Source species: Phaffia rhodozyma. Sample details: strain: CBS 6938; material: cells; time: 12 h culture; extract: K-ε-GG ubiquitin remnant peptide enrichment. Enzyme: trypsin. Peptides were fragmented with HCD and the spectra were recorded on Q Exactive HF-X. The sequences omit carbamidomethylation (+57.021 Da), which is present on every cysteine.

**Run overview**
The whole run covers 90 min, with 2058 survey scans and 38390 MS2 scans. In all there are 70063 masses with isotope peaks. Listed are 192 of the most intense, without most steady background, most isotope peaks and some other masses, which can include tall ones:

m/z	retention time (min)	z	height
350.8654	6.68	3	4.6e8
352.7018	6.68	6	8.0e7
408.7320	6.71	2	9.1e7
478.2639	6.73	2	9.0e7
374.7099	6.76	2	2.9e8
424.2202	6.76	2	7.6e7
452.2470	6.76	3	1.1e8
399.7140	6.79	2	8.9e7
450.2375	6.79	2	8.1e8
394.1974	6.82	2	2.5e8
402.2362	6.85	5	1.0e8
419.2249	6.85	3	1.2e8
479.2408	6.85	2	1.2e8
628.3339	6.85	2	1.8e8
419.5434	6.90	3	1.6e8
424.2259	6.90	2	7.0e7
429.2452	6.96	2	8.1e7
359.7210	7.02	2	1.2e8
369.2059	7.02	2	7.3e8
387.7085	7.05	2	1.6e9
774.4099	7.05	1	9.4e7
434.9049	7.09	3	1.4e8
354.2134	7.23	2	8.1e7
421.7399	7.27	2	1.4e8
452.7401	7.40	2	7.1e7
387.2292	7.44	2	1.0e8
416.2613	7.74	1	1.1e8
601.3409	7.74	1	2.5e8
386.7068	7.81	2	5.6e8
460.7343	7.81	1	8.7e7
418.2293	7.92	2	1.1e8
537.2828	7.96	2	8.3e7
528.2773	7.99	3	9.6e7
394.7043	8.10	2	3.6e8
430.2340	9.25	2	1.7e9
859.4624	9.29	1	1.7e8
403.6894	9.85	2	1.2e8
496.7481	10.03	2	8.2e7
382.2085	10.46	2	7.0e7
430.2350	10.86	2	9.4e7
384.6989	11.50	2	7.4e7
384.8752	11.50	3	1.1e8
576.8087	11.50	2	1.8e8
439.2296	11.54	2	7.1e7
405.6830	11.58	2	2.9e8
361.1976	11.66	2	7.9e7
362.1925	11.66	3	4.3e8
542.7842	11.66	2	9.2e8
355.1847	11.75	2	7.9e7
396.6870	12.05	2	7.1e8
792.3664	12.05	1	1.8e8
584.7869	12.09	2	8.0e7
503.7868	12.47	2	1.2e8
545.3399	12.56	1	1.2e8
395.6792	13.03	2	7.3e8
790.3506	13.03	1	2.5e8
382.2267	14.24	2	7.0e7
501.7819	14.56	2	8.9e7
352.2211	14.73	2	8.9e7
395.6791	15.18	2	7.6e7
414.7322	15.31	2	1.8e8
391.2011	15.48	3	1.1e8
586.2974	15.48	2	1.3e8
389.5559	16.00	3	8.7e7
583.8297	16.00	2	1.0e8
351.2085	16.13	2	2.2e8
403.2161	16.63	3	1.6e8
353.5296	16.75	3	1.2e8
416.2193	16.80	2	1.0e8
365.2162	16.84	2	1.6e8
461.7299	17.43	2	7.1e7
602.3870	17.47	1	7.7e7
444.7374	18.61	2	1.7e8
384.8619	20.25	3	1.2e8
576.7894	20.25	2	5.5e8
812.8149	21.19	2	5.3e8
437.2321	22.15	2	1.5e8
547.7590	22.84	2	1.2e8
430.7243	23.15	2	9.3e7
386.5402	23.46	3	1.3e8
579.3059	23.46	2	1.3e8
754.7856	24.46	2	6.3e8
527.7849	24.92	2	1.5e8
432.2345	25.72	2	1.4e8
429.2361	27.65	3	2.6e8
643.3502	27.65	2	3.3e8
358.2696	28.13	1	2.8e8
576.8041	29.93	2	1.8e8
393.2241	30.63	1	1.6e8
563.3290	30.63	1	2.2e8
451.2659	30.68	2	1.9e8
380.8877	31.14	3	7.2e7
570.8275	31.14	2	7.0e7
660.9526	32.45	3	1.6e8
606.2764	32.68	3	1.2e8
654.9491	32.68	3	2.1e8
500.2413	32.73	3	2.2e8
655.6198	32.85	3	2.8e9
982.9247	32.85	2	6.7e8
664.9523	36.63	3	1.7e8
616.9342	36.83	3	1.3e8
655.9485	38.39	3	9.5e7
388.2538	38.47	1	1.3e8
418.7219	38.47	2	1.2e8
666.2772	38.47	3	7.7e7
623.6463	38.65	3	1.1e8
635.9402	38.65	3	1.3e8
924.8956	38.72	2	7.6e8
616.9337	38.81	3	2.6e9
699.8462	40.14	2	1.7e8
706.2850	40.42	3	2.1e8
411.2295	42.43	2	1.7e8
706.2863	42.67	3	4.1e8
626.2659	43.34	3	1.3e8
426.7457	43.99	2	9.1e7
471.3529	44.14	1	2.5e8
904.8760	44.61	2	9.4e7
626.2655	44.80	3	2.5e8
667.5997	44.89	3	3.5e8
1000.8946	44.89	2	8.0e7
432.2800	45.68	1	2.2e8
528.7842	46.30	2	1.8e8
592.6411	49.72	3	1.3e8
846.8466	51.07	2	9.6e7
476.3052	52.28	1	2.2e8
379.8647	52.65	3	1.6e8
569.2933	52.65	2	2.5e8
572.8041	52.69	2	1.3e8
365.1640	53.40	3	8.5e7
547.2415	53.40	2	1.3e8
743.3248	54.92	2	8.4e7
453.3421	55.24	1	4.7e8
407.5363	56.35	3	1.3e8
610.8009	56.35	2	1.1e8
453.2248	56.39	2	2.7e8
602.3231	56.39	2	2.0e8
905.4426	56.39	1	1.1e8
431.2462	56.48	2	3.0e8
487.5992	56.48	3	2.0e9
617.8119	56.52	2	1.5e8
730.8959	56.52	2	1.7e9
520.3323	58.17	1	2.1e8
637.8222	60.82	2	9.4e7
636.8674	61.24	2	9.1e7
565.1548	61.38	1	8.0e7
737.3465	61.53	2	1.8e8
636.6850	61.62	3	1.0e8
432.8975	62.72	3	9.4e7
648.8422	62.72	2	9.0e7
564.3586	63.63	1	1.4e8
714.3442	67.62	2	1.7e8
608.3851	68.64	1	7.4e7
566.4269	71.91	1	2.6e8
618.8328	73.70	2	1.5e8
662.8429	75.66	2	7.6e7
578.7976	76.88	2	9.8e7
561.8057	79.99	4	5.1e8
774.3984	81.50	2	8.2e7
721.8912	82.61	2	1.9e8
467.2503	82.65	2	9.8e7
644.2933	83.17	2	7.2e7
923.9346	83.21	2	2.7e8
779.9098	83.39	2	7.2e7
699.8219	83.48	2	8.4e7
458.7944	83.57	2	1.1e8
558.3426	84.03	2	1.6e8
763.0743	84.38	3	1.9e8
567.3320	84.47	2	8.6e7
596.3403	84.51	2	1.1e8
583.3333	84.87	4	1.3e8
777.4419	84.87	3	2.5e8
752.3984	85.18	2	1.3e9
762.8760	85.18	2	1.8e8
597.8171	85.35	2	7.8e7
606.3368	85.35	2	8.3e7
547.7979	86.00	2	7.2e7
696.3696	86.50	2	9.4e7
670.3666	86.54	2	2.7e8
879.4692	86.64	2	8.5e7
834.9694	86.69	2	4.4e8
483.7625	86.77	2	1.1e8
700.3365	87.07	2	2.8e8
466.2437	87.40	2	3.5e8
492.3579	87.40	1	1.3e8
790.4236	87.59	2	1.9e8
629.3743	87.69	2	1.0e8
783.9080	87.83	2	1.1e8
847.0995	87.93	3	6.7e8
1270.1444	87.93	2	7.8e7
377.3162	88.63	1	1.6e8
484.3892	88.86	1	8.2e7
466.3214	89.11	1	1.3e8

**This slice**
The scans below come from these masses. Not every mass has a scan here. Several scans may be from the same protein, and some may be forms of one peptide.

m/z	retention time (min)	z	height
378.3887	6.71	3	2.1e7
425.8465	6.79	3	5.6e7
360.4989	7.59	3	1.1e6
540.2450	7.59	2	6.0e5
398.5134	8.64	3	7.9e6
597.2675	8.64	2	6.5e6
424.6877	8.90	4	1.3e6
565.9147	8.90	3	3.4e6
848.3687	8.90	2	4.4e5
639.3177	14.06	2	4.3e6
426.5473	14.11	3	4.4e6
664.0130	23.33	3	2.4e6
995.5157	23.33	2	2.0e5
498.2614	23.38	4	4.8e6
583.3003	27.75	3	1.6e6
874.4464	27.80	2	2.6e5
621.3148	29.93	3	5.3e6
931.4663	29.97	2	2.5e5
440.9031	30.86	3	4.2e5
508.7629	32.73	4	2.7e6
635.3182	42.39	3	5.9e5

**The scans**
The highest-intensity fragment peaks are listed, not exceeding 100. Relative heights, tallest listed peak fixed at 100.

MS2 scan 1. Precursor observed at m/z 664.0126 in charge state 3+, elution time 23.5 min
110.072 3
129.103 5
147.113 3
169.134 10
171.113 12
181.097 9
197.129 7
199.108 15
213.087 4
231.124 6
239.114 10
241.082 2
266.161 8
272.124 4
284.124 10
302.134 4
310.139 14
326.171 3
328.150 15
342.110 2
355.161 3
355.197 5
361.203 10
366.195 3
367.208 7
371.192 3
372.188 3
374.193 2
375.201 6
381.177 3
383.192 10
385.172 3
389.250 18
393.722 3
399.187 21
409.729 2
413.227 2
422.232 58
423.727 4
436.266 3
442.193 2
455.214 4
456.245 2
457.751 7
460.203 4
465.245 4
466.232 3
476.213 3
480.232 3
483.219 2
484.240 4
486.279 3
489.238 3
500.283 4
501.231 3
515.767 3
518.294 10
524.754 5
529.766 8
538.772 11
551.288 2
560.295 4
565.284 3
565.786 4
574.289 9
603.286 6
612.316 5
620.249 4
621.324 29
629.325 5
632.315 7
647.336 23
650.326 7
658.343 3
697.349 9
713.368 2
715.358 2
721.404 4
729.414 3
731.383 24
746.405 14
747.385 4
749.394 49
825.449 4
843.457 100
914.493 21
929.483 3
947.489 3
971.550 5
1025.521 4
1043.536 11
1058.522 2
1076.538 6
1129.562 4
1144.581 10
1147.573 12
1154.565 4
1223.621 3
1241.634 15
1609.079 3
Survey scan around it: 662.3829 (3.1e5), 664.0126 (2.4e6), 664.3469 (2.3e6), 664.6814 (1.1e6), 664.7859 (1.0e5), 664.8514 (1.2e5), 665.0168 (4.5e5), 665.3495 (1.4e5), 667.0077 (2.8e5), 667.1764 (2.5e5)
Possible sequences: {"KHTPDAVPTEAPVEEK(+114.04)K": "99%"}
From: Plasma membrane ATPase (A0A0F7SPR8, Phaffia rhodozyma)
Fragment assignments: y6 at 843.457, y6^2 at 422.232, b7 at 749.394, y10^2 at 621.324, b7-H2O at 731.383, y4 at 647.336, y7 at 914.493, internal PTEA at 399.187, y2 at 389.250, internal PTE at 328.150, y10 at 1241.634, internal TP at 199.108, internal PTE-H2O at 310.139, y5 at 746.405, b11 at 1147.573, internal AV at 171.113, y8 at 1043.536, b10^2 at 538.772, y3 at 518.294, internal PDAV at 383.192, internal HT at 239.114, internal PDA at 284.124, y9 at 1144.581, internal VP-CO at 169.134, internal PVEEK(+114.04) at 697.349, b11^2 at 574.289, internal TP-H2O at 181.097, b10-H2O^2 at 529.766, b2 at 266.161, y7^2 at 457.751, b3 at 367.208, internal VP at 197.129, b6-H2O at 632.315, b6 at 650.326, b10 at 1076.538, b7^2 at 375.201, y1-H2O at 129.103, y4-H2O at 629.325, y10-H2O^2 at 612.316, y8-H2O at 1025.521, y6-H2O at 825.449, internal TEA at 302.134, b9-H2O^2 at 465.245, b8^2 at 423.727, internal PD at 213.087, b11-H2O^2 M+1 at 565.786, a7 at 721.404, y3-H2O at 500.283, b11-H2O at 1129.562, internal PVEE at 455.214, y10-H2O at 1223.621, imm H at 110.072, b11-H2O^2 at 565.284, y1 at 147.113, internal TPDA at 385.172, internal PVE at 326.171, b9-H2O at 929.483, internal EK(+114.04) at 372.188, p-NH3^3 at 658.343, b9 at 947.489, b7-H2O^2 at 366.195, internal EEK(+114.04) at 501.231, b10-H2O at 1058.522, internal EEK(+114.04)-H2O at 483.219, y6-H2O^2 at 413.227

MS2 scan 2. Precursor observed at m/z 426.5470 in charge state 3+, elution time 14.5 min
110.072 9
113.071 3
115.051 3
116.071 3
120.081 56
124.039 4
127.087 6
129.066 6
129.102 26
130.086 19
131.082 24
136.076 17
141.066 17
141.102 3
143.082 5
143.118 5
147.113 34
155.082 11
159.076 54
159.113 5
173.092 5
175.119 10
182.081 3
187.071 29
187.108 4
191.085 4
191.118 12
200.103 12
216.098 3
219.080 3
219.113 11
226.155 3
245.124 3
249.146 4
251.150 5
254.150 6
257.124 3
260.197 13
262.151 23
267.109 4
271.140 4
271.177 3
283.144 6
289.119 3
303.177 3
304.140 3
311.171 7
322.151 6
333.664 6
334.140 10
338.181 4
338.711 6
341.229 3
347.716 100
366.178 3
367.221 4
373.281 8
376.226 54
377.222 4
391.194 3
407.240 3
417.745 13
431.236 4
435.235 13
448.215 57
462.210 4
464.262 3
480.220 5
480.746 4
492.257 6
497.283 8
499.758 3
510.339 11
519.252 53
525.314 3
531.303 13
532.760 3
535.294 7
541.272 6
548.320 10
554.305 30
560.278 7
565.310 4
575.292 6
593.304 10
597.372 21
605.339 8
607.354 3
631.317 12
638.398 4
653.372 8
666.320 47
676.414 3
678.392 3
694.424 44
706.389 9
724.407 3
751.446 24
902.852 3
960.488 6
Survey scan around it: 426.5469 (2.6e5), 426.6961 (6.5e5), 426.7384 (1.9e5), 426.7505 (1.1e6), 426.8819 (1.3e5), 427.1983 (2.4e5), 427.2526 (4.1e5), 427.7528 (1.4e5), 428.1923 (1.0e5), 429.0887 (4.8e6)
Possible sequences: {"VSMSK(+114.04)AEQQR": "90%"}
From: a variant or close relative of Plasma membrane ATPase (A0A0F7SPR8, Phaffia rhodozyma)
Fragment assignments: y5 at 631.317, y1 at 175.119, y4 at 560.278, y7 at 960.488, a2 at 159.113, y3 at 431.236, b2 at 187.108, y7^2 at 480.746, y2 at 303.177
Looks chimeric with: TGPSHILK/2 at m/z 426.75, with y1 at 147.113, b2 at 159.076, y2 at 260.197, y3 at 373.281, b5 at 480.220, y4 at 510.339, b6 at 593.304, y5 at 597.372, y6 at 694.424, b7 at 706.389, y7 at 751.446

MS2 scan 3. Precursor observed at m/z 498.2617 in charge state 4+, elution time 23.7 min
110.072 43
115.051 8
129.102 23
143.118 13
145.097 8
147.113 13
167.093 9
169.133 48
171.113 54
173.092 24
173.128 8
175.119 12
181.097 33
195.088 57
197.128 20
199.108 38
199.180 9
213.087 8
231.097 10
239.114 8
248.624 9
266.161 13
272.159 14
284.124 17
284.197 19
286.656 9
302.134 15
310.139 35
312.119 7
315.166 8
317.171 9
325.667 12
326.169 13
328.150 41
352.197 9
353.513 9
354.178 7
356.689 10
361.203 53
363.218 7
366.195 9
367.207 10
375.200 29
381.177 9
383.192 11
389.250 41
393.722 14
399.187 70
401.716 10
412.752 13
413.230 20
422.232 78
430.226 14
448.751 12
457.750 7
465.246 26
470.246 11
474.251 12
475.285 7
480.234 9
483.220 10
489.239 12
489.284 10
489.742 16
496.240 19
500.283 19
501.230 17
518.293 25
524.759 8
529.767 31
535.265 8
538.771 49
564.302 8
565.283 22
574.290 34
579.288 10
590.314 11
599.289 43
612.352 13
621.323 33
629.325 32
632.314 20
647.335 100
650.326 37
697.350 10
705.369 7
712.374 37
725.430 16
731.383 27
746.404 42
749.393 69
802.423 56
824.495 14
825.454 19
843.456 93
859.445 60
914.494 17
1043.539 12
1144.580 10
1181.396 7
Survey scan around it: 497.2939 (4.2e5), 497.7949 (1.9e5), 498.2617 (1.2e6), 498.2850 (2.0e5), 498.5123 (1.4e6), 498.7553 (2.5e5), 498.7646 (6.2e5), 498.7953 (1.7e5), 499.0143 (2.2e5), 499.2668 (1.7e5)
Same neutral mass as scan 1, in a different charge state and at about the same time. The peaks in common include that scan's y5, y6, y6^2, y7, y7^2, y8, y9 and y10^2.
Possible sequences: {"KHTPDAVPTEAPVEEK(+114.04)K": "99%"}
From: Plasma membrane ATPase (A0A0F7SPR8, Phaffia rhodozyma)
Fragment assignments: y4 at 647.335, y6 at 843.456, y6^2 at 422.232, internal PTEA at 399.187, b7 at 749.393, b10^2 at 538.771, internal VP-CO at 169.133, imm H at 110.072, y5 at 746.404, y2 at 389.250, internal PTE at 328.150, internal TP at 199.108, b6 at 650.326, internal PTE-H2O at 310.139, b11^2 at 574.290, y10^2 at 621.323, internal TP-H2O at 181.097, y4-H2O at 629.325, b10-H2O^2 at 529.767, b7^2 at 375.200, b7-H2O at 731.383, b9-H2O^2 at 465.246, y3 at 518.293, y1-H2O at 129.102, b11-H2O^2 at 565.283, b6-H2O at 632.314, internal VP at 197.128, y6-H2O^2 at 413.230, internal PTEAP at 496.240, y3-H2O at 500.283, y7 at 914.494, internal EEK(+114.04) at 501.230, internal PDA at 284.124, internal TEA at 302.134, y1 at 147.113, b2 at 266.161, internal PVE at 326.169, b6^2 at 325.667, y8 at 1043.539, b9^2 at 474.251, b11^3 at 383.192, b5 at 579.288, y9 at 1144.580, b3 at 367.207, internal TE at 231.097, internal EEK(+114.04)-H2O at 483.220, internal PVEEK(+114.04) at 697.350, b7-H2O^2 at 366.195, internal PD at 213.087, internal HT at 239.114, y4-H2O^2 at 315.166, y7^2 at 457.750
Looks chimeric with: VAIIEASHR/2 at m/z 498.28, with b2 at 171.113, y1 at 175.119, b3 at 284.197, y4 at 470.246, y5 at 599.289, y6 at 712.374, y7 at 825.454

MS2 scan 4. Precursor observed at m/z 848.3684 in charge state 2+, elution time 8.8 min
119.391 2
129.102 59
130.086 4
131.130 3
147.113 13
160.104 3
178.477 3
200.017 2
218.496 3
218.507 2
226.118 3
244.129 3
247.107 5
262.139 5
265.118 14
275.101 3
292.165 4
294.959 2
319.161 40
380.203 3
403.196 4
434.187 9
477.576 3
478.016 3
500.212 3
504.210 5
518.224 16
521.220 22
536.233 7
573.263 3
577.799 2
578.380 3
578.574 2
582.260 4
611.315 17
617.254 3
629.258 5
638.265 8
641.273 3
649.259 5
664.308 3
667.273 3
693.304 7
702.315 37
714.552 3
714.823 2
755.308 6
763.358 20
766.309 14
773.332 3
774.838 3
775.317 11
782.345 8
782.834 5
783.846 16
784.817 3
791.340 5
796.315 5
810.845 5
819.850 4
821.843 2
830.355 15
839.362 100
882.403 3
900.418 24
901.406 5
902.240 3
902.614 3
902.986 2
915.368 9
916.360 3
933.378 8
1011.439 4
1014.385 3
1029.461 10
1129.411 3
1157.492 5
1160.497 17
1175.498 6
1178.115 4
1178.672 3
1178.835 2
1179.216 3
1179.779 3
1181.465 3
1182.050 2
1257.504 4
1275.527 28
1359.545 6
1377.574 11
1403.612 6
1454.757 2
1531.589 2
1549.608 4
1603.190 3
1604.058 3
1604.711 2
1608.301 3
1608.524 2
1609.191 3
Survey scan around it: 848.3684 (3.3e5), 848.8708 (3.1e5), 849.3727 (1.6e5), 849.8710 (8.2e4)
Possible sequences: {"EYKDMEHK(+114.04)SDGDK": "99%"}
From: Plasma membrane ATPase (A0A0F7SPR8, Phaffia rhodozyma)
Fragment assignments: p-H2O^2 at 839.362, y1-H2O at 129.102, y3 at 319.161, y11^2 at 702.315, y10 at 1275.527, y7 at 900.418, y5 at 521.220, y6 at 763.358, y9 at 1160.497, b4-H2O at 518.224, y12^2 at 783.846, a2 at 265.118, b12-H2O^2 at 766.309, y1 at 147.113, b10 at 1377.574, b12^2 at 775.317, y8 at 1029.461, b7-H2O at 915.368, y4 at 434.187, y10^2 at 638.265, b7 at 933.378, b4 at 536.233, y11-H2O^2 at 693.304, y11 at 1403.612, internal KDME at 504.210, y10-H2O^2 at 629.258, b8-H2O at 1157.492, b6 at 796.315, b5-H2O at 649.259, y2 at 262.139, y8-H2O at 1011.439, y10-H2O at 1257.504, b3-H2O at 403.196, y1-NH3 at 130.086, internal YK at 292.165, b12 at 1549.608, internal HK(+114.04)SD at 582.260, y12-H2O^2 at 774.838, internal HK(+114.04) at 380.203, y7-H2O at 882.403, b2-H2O at 275.101, b5 at 667.273, b7-NH3 at 916.360, y2-H2O at 244.129

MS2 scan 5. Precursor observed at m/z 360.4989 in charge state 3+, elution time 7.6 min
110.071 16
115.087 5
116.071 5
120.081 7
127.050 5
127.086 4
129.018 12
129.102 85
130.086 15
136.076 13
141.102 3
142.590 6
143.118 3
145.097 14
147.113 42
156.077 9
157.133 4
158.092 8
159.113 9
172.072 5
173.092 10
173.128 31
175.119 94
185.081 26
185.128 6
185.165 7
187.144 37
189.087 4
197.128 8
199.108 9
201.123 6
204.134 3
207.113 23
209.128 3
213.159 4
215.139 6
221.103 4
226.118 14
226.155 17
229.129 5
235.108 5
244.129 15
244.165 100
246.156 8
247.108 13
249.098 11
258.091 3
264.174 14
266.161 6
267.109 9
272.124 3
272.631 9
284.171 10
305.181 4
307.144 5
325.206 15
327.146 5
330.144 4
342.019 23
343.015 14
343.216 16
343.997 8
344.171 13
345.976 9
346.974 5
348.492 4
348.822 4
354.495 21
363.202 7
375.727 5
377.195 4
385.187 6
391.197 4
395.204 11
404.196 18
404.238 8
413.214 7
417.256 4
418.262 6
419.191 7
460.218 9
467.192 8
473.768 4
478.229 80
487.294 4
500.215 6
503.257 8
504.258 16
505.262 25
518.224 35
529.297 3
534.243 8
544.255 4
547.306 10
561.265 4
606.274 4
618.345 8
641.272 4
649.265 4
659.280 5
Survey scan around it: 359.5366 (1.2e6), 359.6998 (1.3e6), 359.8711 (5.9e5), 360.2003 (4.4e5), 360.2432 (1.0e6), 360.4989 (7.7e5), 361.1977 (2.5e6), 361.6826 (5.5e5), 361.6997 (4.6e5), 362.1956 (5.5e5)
Compared with scan 4, the neutral mass is about 616.25 Da lighter. Shared peaks include that scan's y1. Shifted by that mass, divided by the ion's charge: scan 4's b12^2 to 467.192 (b7^2 here), y7 to 284.171 (y2 here), y8 to 413.214 (y3 here), y9 to 544.255 (y4 here), y10 to 659.280 (y5 here).
Possible sequences: {"EYKDMEHK": "99%"}
From: Plasma membrane ATPase (A0A0F7SPR8, Phaffia rhodozyma)
Fragment assignments: y1-H2O at 129.102, y1 at 147.113, b4-H2O at 518.224, y3^2 at 207.113, p-H2O^3 at 354.495, imm H at 110.071, y1-NH3 at 130.086, imm Y at 136.076, y3-H2O at 395.204, y2 at 284.171, y4^2 at 272.631, b7^2 at 467.192, y3 at 413.214, y2-H2O at 266.161, y2^2 at 142.590, y6-H2O^2 at 385.187, y5 at 659.280, y5-H2O at 641.272, b5-H2O at 649.265, y5^2 at 330.144, y4 at 544.255

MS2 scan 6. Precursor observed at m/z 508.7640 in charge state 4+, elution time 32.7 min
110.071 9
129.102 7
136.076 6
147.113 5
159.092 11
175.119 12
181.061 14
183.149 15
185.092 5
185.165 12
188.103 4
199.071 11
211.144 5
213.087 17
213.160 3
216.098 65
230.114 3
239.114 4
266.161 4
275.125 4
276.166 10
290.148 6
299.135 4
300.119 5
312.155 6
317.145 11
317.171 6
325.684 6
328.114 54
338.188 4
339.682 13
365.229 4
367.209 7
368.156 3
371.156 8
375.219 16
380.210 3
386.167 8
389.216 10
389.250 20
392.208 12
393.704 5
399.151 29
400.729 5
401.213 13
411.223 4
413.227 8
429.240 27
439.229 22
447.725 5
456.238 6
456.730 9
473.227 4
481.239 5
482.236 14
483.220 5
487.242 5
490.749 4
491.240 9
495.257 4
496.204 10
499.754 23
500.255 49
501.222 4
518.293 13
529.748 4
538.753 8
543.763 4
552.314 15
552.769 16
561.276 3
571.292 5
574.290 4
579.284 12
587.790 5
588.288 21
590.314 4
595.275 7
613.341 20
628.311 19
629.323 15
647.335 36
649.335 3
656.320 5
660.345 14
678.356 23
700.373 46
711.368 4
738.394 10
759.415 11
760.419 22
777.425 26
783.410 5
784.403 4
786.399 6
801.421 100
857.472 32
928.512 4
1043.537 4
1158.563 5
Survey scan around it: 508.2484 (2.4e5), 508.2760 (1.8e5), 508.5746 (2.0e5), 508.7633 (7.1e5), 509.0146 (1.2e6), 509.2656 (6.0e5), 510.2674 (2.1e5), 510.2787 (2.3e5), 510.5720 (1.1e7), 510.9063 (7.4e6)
Possible sequences: {"KHTPDVVPDDAPIEEK(+114.04)K": "99%"}
From: a variant or close relative of Plasma membrane ATPase (A0A0F7SPR8, Phaffia rhodozyma)
Fragment assignments: internal PDD at 328.114, y4 at 647.335, y6 at 857.472, internal PDDA at 399.151, y6^2 at 429.240, b7 at 777.425, b6 at 678.356, y5 at 760.419, b11^2 at 588.288, y2 at 389.250, y10^2 at 628.311, b10^2 at 552.769, y4-H2O at 629.323, b6-H2O at 660.345, b6^2 at 339.682, y3 at 518.293, b5 at 579.284, b7-H2O at 759.415, internal PDDAP at 496.204, b7^2 at 389.216, imm H at 110.071, b3 at 367.209, y1-H2O at 129.102, b5^2 at 290.148, internal PDV at 312.155, y1 at 147.113, y9 at 1158.563, b2 at 266.161, y7 at 928.512, b9^2 at 495.257, internal PDVV at 411.223, y8 at 1043.537, b10-H2O^2 at 543.763, internal PIEEK(+114.04) at 711.368, b7-H2O^2 at 380.210, b5-H2O at 561.276
Looks chimeric with: IVHHNGQWIYTR/3 at m/z 508.60, with y1 at 175.119, b2 at 213.160, y2 at 276.166, y3 at 439.229, y4 at 552.314, y5 at 738.394, b7 at 786.399

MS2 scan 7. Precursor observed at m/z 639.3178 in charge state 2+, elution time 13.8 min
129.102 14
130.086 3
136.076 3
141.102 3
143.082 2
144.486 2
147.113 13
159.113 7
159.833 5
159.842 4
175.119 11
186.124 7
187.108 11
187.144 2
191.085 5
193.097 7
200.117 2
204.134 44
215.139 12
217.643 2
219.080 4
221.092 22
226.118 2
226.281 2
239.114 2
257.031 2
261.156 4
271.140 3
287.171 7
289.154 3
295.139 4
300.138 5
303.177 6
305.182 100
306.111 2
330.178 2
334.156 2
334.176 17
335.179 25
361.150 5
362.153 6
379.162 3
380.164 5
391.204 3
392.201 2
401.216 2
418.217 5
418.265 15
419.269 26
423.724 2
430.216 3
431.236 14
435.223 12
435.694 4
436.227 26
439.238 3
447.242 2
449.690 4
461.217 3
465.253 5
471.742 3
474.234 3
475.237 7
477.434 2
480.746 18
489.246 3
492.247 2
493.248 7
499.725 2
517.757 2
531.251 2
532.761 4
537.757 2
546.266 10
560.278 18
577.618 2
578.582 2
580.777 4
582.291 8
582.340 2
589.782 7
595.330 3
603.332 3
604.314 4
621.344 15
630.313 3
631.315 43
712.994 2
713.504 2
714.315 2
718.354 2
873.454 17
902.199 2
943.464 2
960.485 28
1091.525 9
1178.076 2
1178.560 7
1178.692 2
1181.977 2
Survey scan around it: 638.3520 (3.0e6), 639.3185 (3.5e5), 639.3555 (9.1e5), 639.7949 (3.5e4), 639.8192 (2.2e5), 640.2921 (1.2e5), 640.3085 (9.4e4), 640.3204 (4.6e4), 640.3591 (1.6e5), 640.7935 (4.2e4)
The same neutral mass as scan 2, at another charge. Shared peaks include that scan's b2, y1, y2, y3, y4, y5, y7 and y7^2.
Possible sequences: {"VSMSK(+114.04)AEQQR": "99%"}
From: a variant or close relative of Plasma membrane ATPase (A0A0F7SPR8, Phaffia rhodozyma)
Fragment assignments: y5 at 631.315, y7 at 960.485, y7^2 at 480.746, y4 at 560.278, y6 at 873.454, y3 at 431.236, y1 at 175.119, b2 at 187.108, y8^2 at 546.266, y8 at 1091.525, a2 at 159.113, y9 at 1178.560, y9^2 at 589.782, y2 at 303.177, b3-H2O at 300.138, y9-H2O^2 at 580.777, p-H2O^2 at 630.313, internal MSK(+114.04) at 461.217, y7-H2O^2 at 471.742, internal SMS at 306.111, internal SK(+114.04)A at 401.216, y8-NH3^2 at 537.757, b6 at 718.354, y7-NH3 at 943.464

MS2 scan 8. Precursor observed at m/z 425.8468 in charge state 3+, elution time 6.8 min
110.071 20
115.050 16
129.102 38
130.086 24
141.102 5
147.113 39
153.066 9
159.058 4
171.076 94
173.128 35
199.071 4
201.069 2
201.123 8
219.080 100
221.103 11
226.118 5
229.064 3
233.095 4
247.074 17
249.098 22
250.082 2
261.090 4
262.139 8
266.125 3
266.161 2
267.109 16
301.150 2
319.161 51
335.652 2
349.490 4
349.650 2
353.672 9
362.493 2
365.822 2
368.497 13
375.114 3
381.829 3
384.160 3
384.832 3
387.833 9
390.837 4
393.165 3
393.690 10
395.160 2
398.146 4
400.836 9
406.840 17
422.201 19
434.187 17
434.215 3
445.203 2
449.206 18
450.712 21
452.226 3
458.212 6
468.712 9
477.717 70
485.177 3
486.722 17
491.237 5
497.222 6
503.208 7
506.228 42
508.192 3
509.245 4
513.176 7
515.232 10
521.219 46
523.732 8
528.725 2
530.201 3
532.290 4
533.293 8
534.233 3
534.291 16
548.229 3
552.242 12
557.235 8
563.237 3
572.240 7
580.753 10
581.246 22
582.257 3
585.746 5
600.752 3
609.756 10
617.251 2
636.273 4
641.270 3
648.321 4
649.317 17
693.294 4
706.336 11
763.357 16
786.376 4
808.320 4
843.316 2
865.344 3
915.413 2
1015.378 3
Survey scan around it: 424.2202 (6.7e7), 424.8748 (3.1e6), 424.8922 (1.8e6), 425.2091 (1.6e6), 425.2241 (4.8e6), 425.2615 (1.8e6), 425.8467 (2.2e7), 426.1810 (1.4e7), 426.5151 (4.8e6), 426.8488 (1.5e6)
Relative to scan 4, this peptide measures about 420.20 Da lighter. Shared peaks include scan 4's y1, y2, y3, y4, y5 and y6. Shifted by that mass: scan 4's b5 to 247.074 (b2 here), b7 to 513.176 (b4 here).
Possible sequences: {"DMEHK(+114.04)SDGDK": "99%"}
From: Plasma membrane ATPase (A0A0F7SPR8, Phaffia rhodozyma)
Fragment assignments: a2 at 219.080, y3 at 319.161, y5 at 521.219, y8-H2O^2 at 506.228, y1 at 147.113, y1-H2O at 129.102, y1-NH3 at 130.086, y7^2 at 450.712, imm H at 110.071, b2 at 247.074, y4 at 434.187, y6 at 763.357, y9^2 at 580.753, y8^2 at 515.232, y2 at 262.139, y9-NH3^2 at 572.240, b4 at 513.176, y5-H2O at 503.208, internal EHK(+114.04)-H2O at 491.237, internal MEH at 398.146, internal EHK(+114.04) at 509.245, internal SDGD at 375.114, b2-H2O at 229.064, a4 at 485.177, y3-H2O at 301.150, internal K(+114.04)SD at 445.203

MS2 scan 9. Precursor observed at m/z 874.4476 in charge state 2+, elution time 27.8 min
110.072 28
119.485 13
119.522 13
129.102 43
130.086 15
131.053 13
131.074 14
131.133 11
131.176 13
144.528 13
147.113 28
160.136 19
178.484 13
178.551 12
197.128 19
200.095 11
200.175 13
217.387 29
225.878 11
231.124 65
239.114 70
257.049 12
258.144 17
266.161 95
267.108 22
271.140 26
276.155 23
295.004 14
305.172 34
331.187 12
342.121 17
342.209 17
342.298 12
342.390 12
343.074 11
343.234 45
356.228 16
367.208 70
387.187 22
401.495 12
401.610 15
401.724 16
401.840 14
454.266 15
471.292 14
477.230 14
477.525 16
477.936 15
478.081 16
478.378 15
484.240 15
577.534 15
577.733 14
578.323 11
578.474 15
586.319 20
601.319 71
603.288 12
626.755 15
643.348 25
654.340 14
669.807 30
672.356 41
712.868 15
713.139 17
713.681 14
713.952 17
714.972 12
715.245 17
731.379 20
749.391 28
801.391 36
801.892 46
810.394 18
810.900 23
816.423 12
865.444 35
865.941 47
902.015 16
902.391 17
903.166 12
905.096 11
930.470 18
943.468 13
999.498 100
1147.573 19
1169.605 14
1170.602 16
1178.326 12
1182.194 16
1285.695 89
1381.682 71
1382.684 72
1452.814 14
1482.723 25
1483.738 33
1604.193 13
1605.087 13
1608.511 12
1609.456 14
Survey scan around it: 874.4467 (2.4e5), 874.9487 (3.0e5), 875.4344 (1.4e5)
Against scan 1, the neutral mass is about 242.14 Da lighter. The peaks in common include that scan's b2, b3, b7, b11 and y1. Shifted by that mass: that scan's y3 to 276.155 (y2 here), y6 to 601.319 (y5 here), y7 to 672.356 (y6 here), y8 to 801.391 (y7 here), y10 to 999.498 (y9 here).
Possible sequences: {"KHTPDAVPTEAPVEEK": "99%"}
From: Plasma membrane ATPase (A0A0F7SPR8, Phaffia rhodozyma)
Fragment assignments: y9 at 999.498, b2 at 266.161, y13 M+1 at 1382.684, y5 at 601.319, y13 at 1381.682, b3 at 367.208, p-NH3^2 at 865.941, y15-NH3^2 at 801.892, y1-H2O at 129.102, y6 at 672.356, y7 at 801.391, p-H2O^2 at 865.444, y14 M+1 at 1483.738, y1 at 147.113, imm H at 110.072, b7 at 749.391, y14 at 1482.723, y2 at 276.155, y15^2 M+1 at 810.900, y3-H2O at 387.187, b7-H2O at 731.379, b11 at 1147.573, b9-NH3 at 930.470, y15^2 at 810.394, y2-H2O at 258.144, y11 M+1 at 1170.602, y1-NH3 at 130.086, y6-H2O at 654.340, y11 at 1169.605

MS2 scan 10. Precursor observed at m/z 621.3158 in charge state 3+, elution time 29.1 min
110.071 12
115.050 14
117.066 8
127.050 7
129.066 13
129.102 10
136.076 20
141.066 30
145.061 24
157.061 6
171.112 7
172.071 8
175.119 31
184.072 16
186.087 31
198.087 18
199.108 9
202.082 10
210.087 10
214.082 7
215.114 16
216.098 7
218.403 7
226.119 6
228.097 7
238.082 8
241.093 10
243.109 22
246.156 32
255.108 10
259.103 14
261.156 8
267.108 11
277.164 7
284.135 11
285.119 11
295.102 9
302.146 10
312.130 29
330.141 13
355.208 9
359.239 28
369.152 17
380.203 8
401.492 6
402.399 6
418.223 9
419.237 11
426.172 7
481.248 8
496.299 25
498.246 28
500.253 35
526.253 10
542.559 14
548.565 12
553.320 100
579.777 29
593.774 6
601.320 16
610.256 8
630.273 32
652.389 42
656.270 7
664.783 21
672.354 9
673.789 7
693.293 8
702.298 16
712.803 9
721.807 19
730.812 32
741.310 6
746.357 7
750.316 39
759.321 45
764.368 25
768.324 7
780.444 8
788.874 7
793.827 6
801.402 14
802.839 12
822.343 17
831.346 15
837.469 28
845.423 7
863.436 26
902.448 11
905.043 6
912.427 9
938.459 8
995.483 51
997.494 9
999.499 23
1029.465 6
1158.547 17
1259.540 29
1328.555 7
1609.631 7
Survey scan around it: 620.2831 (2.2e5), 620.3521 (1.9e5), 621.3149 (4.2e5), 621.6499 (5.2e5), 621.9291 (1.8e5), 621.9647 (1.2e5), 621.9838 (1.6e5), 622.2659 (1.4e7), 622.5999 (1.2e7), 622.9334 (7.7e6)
Compared with scan 9, the neutral mass is about 114.04 Da heavier. The peaks in common include that scan's y5, y6, y7 and y9. Moved by the same mass: scan 9's b2 to 380.203, b3 to 481.248, b7 to 863.436.
Possible sequences: {"K(+114.04)HTPDAVPTEAPVEEK": "90%"}
From: Plasma membrane ATPase (A0A0F7SPR8, Phaffia rhodozyma)
Fragment assignments: y9^2 at 500.253, b7 at 863.436, b6 at 764.368, y9 at 999.499, y5 at 601.320, y7 at 801.402, imm H at 110.071, y8 at 902.448, y1-H2O at 129.102, y6 at 672.354, b3 at 481.248, b2 at 380.203, b6-H2O at 746.357, b7-H2O at 845.423

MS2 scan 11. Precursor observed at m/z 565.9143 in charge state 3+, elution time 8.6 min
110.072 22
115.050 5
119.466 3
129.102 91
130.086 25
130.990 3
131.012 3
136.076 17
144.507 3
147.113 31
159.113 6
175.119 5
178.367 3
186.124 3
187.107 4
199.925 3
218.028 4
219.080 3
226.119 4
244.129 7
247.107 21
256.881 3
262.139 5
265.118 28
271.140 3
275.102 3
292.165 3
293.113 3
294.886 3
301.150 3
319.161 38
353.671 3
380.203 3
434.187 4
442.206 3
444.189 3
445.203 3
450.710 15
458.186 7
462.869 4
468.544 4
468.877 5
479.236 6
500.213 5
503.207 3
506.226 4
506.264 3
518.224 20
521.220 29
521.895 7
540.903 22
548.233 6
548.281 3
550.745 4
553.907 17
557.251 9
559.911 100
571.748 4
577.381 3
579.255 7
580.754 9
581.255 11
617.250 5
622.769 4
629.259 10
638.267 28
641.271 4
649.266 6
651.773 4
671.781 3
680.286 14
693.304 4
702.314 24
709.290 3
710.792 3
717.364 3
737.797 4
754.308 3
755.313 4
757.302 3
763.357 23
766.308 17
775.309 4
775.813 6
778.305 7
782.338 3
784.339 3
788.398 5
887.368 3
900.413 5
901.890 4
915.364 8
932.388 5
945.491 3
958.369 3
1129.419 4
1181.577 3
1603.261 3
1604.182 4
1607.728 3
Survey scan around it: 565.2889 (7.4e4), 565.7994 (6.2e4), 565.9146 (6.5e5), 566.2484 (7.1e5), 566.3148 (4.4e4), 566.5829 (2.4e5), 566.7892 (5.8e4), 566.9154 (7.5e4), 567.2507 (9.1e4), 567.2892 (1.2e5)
Same neutral mass as scan 4, at another charge and at about the same time. Shared peaks include scan 4's y2, y3, y4, y5, y6, y7, y10^2 and y11^2.
Possible sequences: {"EYKDMEHK(+114.04)SDGDK": "99%"}
From: Plasma membrane ATPase (A0A0F7SPR8, Phaffia rhodozyma)
Fragment assignments: p-H2O^3 at 559.911, y1-H2O at 129.102, y3 at 319.161, y1 at 147.113, y5 at 521.220, a2 at 265.118, y10^2 at 638.267, y1-NH3 at 130.086, y11^2 at 702.314, y6 at 763.357, imm H at 110.072, b4-H2O at 518.224, imm Y at 136.076, b12-H2O^2 at 766.308, y7^2 at 450.710, b10-H2O^2 at 680.286, y9^2 M+1 at 581.255, y10-H2O^2 at 629.259, y9^2 at 580.754, b7-H2O at 915.364, b6-H2O at 778.305, b7-H2O^2 at 458.186, b8-H2O^2 at 579.255, y2-H2O at 244.129, b5-H2O at 649.266, b12^2 M+1 at 775.813, y11^3 M+1 at 468.877, y2 at 262.139, y7 at 900.413, y11^3 at 468.544, b12^2 at 775.309, y9-H2O^2 at 571.748, y4 at 434.187, b9-H2O^2 at 622.769, y11-H2O^2 at 693.304, y8-H2O^2 at 506.226, b11-NH3^2 at 709.290, y5-H2O at 503.207, internal HK(+114.04) at 380.203, internal K(+114.04)SD at 445.203, b2-H2O at 275.102, internal YK at 292.165, y3-H2O at 301.150, b2 at 293.113

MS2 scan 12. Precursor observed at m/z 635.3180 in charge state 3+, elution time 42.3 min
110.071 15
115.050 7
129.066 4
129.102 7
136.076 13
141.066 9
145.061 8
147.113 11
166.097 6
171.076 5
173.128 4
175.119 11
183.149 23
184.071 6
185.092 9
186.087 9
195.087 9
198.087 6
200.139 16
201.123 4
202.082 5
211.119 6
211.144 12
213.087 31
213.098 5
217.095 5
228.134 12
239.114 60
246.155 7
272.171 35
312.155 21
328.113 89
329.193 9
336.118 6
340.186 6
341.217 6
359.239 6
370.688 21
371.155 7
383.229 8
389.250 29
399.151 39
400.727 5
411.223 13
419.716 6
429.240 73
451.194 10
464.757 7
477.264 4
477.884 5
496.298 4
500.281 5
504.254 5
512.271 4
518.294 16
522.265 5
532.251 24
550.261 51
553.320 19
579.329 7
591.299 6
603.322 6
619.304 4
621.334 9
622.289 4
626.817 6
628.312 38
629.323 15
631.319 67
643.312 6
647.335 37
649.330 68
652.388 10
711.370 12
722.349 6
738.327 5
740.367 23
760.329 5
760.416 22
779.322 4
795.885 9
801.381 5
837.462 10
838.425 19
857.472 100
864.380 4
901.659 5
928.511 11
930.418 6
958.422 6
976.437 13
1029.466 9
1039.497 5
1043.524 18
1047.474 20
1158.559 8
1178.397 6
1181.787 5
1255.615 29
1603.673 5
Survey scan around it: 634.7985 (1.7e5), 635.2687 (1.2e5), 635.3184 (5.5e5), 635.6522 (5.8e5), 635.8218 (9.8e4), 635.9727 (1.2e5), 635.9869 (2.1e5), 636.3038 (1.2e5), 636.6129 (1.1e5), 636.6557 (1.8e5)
Against scan 6, the neutral mass is about 128.09 Da lighter. Recurring here: that scan's y3, y4, y5, y6, y6^2, y7, y9 and y10^2. Moved by the same mass: scan 6's b3 to 239.114 (b2 here), b5 to 451.194 (b4 here), b6 to 550.261 (b5 here), b7 to 649.330 (b6 here).
Possible sequences: {"HTPDVVPDDAPIEEK(+114.04)K": "99%"}
From: a variant or close relative of Plasma membrane ATPase (A0A0F7SPR8, Phaffia rhodozyma)
Fragment assignments: y6 at 857.472, internal PDD at 328.113, y6^2 at 429.240, b6 at 649.330, b6-H2O at 631.319, b2 at 239.114, b5 at 550.261, internal PDDA at 399.151, y10^2 at 628.312, y4 at 647.335, internal PD at 213.087, y10 at 1255.615, y2 at 389.250, b5-H2O at 532.251, internal PI-CO at 183.149, y5 at 760.416, internal PDV at 312.155, b10 at 1047.474, y3 at 518.294, y4-H2O at 629.323, imm H at 110.071, b9 at 976.437, internal PDVV at 411.223, internal PI at 211.144, internal PIEEK(+114.04) at 711.370, y1 at 147.113, y7 at 928.511, b4 at 451.194, a6 at 621.334, internal PD-CO at 185.092, b10-H2O at 1029.466, y9 at 1158.559, y7^2 at 464.757, y1-H2O at 129.102, a2 at 211.119, b9-H2O at 958.422, internal PIE at 340.186, y3-H2O at 500.281, a5 at 522.265, b4-H2O^2 at 217.095, y10-H2O^2 at 619.304

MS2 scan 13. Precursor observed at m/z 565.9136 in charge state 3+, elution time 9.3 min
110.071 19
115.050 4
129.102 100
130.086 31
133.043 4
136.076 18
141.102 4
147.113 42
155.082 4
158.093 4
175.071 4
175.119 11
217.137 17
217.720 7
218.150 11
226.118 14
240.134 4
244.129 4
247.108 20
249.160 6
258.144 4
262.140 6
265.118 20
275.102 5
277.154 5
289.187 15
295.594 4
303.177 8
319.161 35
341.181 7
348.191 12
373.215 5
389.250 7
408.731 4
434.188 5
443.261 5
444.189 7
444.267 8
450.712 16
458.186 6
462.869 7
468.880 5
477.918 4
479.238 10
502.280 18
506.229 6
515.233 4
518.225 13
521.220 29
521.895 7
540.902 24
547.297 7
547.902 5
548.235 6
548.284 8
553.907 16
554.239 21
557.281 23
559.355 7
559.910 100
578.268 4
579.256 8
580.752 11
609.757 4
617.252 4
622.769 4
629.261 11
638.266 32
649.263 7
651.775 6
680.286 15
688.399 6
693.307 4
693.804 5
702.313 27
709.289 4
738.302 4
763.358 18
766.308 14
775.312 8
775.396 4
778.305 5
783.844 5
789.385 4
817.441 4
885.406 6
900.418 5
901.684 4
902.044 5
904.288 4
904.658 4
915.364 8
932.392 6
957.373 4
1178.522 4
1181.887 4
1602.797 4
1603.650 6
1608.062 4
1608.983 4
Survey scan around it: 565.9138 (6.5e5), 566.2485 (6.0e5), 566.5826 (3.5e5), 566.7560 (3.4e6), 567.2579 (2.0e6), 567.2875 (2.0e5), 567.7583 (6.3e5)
The same precursor as scan 11. Shared peaks include that scan's y4, y5, y6, y7, y7^2, y9^2, y10^2 and y11^2.
Possible sequences: {"EYKDMEHK(+114.04)SDGDK": "99%"}
From: Plasma membrane ATPase (A0A0F7SPR8, Phaffia rhodozyma)
Fragment assignments: p-H2O^3 at 559.910, y1-H2O at 129.102, y1 at 147.113, y3 at 319.161, y10^2 at 638.266, y1-NH3 at 130.086, y5 at 521.220, y11^2 at 702.313, a2 at 265.118, imm H at 110.071, y6 at 763.358, imm Y at 136.076, y7^2 at 450.712, b10-H2O^2 at 680.286, b12-H2O^2 at 766.308, b4-H2O at 518.225, y9^2 at 580.752, y10-H2O^2 at 629.261, b7-H2O at 915.364, b12^2 at 775.312, b8-H2O^2 at 579.256, b5-H2O at 649.263, y8-H2O^2 at 506.229, y2 at 262.140, b7-H2O^2 at 458.186, y4 at 434.188, y11-NH3^2 at 693.804, b2-H2O at 275.102, b6-H2O at 778.305, y7 at 900.418, y12^2 at 783.844, y8^2 at 515.233, b11-NH3^2 at 709.289, b9-H2O^2 at 622.769, y2-H2O at 244.129, y11-H2O^2 at 693.307

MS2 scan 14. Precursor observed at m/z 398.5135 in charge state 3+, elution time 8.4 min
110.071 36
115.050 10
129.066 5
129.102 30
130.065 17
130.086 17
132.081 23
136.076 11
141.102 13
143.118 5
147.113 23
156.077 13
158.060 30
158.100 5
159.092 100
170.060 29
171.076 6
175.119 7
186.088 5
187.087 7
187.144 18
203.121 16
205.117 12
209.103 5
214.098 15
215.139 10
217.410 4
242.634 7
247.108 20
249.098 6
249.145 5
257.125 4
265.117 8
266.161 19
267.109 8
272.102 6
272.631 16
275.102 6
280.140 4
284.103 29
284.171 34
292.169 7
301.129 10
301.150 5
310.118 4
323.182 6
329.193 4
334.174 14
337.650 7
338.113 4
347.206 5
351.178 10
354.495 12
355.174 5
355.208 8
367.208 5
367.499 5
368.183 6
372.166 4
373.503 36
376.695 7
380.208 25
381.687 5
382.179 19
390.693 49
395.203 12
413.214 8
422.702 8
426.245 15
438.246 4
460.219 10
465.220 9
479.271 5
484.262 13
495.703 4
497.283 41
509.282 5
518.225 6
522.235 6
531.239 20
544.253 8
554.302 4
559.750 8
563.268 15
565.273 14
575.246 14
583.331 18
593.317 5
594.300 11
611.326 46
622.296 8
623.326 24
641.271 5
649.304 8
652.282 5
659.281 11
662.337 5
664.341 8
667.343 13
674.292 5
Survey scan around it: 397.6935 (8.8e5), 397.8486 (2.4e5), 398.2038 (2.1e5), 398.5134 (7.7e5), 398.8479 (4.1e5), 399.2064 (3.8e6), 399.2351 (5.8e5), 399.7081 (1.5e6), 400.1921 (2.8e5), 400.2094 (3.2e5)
Against scan 5, this peptide measures about 114.04 Da heavier. The peaks in common include that scan's y1, y2, y3, y4, y4^2 and y5.
Possible sequences: {"EYK(+114.04)DMEHK": "99%"}
From: Plasma membrane ATPase (A0A0F7SPR8, Phaffia rhodozyma)
Fragment assignments: imm H at 110.071, y2 at 284.171, y1-H2O at 129.102, y1 at 147.113, y2-H2O at 266.161, y1-NH3 at 130.086, y4^2 at 272.631, y3-H2O at 395.203, imm Y at 136.076, y5 at 659.281, y3 at 413.214, a2 at 265.117, y4 at 544.253, b3-NH3 at 518.225, b2-H2O at 275.102, y5-H2O at 641.271

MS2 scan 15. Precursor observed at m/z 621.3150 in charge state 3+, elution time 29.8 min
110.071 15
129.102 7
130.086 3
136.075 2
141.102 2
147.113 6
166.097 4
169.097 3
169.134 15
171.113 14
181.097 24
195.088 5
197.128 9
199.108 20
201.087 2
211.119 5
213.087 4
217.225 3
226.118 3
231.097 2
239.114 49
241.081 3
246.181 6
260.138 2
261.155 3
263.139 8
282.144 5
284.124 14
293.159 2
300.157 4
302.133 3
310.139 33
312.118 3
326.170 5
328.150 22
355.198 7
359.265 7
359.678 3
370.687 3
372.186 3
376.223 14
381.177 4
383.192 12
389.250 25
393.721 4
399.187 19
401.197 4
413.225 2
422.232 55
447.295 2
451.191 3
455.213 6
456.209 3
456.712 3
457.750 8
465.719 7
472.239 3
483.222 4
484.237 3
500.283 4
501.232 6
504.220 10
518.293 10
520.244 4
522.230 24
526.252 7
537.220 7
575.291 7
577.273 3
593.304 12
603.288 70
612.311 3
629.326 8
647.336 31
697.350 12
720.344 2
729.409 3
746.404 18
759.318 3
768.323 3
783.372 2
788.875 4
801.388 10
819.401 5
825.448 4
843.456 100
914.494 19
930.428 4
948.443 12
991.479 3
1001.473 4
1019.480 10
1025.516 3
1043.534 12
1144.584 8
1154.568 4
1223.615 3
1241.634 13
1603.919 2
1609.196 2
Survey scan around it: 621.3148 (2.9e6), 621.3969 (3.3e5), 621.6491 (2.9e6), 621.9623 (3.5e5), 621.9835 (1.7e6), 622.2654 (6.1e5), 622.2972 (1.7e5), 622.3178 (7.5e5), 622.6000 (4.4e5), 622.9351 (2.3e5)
Relative to scan 1, the neutral mass is about 128.09 Da lighter. Recurring here: scan 1's y5, y6, y6^2, y7, y7^2, y8, y9 and y10. Moved by the same mass, divided by the ion's charge: scan 1's b3 to 239.114 (b2 here), b6 to 522.230 (b5 here), b8^2 to 359.678 (b7^2 here), b9 to 819.401 (b8 here), b10 to 948.443 (b9 here).
Possible sequences: {"HTPDAVPTEAPVEEK(+114.04)K": "99%"}
From: Plasma membrane ATPase (A0A0F7SPR8, Phaffia rhodozyma)
Fragment assignments: y6 at 843.456, b6-H2O at 603.288, y6^2 at 422.232, b2 at 239.114, internal PTE-H2O at 310.139, y4 at 647.336, y2 at 389.250, internal TP-H2O at 181.097, b5 at 522.230, internal PTE at 328.150, internal TP at 199.108, y7 at 914.494, internal PTEA at 399.187, y5 at 746.404, internal VP-CO at 169.134, imm H at 110.071, internal PDA at 284.124, internal AV at 171.113, y10 at 1241.634, internal PDAV at 383.192, internal PVEEK(+114.04) at 697.350, b9 at 948.443, y8 at 1043.534, y3 at 518.293, b5-H2O at 504.220, b10 at 1019.480, b8-H2O at 801.388, internal VP at 197.128, y9 at 1144.584, y7^2 at 457.750, y4-H2O at 629.326, b9-H2O^2 at 465.719, y1-H2O at 129.102, y1 at 147.113, internal EEK(+114.04) at 501.232, internal PVEE at 455.213, b8 at 819.401, internal PVE at 326.170, a2 at 211.119, y6-H2O at 825.448, b10-H2O at 1001.473, y3-H2O at 500.283, internal PD at 213.087, b8-H2O^2 at 401.197, b9-H2O at 930.428, internal EEK(+114.04)-H2O at 483.222, y8-H2O at 1025.516, internal EK(+114.04) at 372.186, b4 at 451.191, internal TEA at 302.133, internal AP at 169.097, y10-H2O^2 at 612.311, y1-NH3 at 130.086, b7^2 at 359.678, y10-H2O at 1223.615, a10 at 991.479, internal TE at 231.097, internal EA at 201.087, internal AP-CO at 141.102, y6-H2O^2 at 413.225

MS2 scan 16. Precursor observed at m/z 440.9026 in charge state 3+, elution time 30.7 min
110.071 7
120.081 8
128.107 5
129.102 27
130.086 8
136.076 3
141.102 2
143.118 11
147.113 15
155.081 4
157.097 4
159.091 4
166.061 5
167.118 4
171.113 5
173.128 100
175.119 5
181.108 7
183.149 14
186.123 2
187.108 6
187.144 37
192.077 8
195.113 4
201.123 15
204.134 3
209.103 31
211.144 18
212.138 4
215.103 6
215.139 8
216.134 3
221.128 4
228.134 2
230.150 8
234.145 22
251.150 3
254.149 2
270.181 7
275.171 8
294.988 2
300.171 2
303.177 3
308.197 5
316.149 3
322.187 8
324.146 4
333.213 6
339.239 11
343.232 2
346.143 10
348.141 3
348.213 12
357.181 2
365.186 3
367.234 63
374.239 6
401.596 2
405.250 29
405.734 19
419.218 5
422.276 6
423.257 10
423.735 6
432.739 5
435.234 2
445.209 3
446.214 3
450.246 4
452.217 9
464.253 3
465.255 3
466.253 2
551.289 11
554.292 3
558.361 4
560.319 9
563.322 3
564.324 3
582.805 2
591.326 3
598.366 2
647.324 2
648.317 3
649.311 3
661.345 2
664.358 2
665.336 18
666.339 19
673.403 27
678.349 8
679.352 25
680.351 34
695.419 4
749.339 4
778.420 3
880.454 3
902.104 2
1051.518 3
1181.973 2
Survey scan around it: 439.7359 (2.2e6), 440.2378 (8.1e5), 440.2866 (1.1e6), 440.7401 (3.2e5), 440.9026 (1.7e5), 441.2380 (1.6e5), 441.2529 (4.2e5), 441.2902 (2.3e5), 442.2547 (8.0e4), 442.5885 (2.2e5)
Possible sequences: {"VGLGNSK(+114.04)VSMSK": "90%"}
From: a variant or close relative of Plasma membrane ATPase (A0A0F7SPR8, Phaffia rhodozyma)
Fragment assignments: a2 at 129.102, y2 at 234.145, y1 at 147.113, y5 at 551.289, y4 at 452.217, y1-NH3 at 130.086, b3 at 270.181, b2 at 157.097, y2-H2O at 216.134, y9 at 1051.518, y7 at 880.454, y3 at 365.186, y10^2 at 582.805
Looks chimeric with: TVDVMVSK/2 at m/z 439.74, with b2 at 201.123, b3 at 316.149, y3 at 333.213, y4 at 464.253, y5 at 563.322, y6 at 678.349

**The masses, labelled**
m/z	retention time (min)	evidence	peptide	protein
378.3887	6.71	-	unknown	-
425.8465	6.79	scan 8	DMEHK(+114.04)SDGDK	Plasma membrane ATPase (A0A0F7SPR8)
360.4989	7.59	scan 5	EYKDMEHK	Plasma membrane ATPase (A0A0F7SPR8)
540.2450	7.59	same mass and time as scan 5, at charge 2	EYKDMEHK	Plasma membrane ATPase (A0A0F7SPR8)
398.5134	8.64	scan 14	EYK(+114.04)DMEHK	Plasma membrane ATPase (A0A0F7SPR8)
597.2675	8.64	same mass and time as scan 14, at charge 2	EYK(+114.04)DMEHK	Plasma membrane ATPase (A0A0F7SPR8)
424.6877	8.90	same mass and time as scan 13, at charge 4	EYKDMEHK(+114.04)SDGDK	Plasma membrane ATPase (A0A0F7SPR8)
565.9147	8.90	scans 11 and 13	EYKDMEHK(+114.04)SDGDK	Plasma membrane ATPase (A0A0F7SPR8)
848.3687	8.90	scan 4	EYKDMEHK(+114.04)SDGDK	Plasma membrane ATPase (A0A0F7SPR8)
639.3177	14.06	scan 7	VSMSK(+114.04)AEQQR	a variant or close relative of Plasma membrane ATPase (A0A0F7SPR8)
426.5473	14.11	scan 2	VSMSK(+114.04)AEQQR	a variant or close relative of Plasma membrane ATPase (A0A0F7SPR8)
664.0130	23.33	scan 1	KHTPDAVPTEAPVEEK(+114.04)K	Plasma membrane ATPase (A0A0F7SPR8)
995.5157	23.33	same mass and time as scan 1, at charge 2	KHTPDAVPTEAPVEEK(+114.04)K	Plasma membrane ATPase (A0A0F7SPR8)
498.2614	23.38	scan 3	KHTPDAVPTEAPVEEK(+114.04)K	Plasma membrane ATPase (A0A0F7SPR8)
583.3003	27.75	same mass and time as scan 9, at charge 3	KHTPDAVPTEAPVEEK	Plasma membrane ATPase (A0A0F7SPR8)
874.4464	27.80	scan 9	KHTPDAVPTEAPVEEK	Plasma membrane ATPase (A0A0F7SPR8)
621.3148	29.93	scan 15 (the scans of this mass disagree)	HTPDAVPTEAPVEEK(+114.04)K	Plasma membrane ATPase (A0A0F7SPR8)
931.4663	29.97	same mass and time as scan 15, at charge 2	HTPDAVPTEAPVEEK(+114.04)K	Plasma membrane ATPase (A0A0F7SPR8)
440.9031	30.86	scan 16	VGLGNSK(+114.04)VSMSK	a variant or close relative of Plasma membrane ATPase (A0A0F7SPR8)
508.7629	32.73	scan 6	KHTPDVVPDDAPIEEK(+114.04)K	a variant or close relative of Plasma membrane ATPase (A0A0F7SPR8)
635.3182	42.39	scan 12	HTPDVVPDDAPIEEK(+114.04)K	a variant or close relative of Plasma membrane ATPase (A0A0F7SPR8)

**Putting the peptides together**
- Scans 1, 2, 3, 4, 5, 6, 7, 8, 9, 10, 11, 12, 13, 14, 15 and 16: 10 peptides of Plasma membrane ATPase (A0A0F7SPR8, Phaffia rhodozyma) or of its close relatives.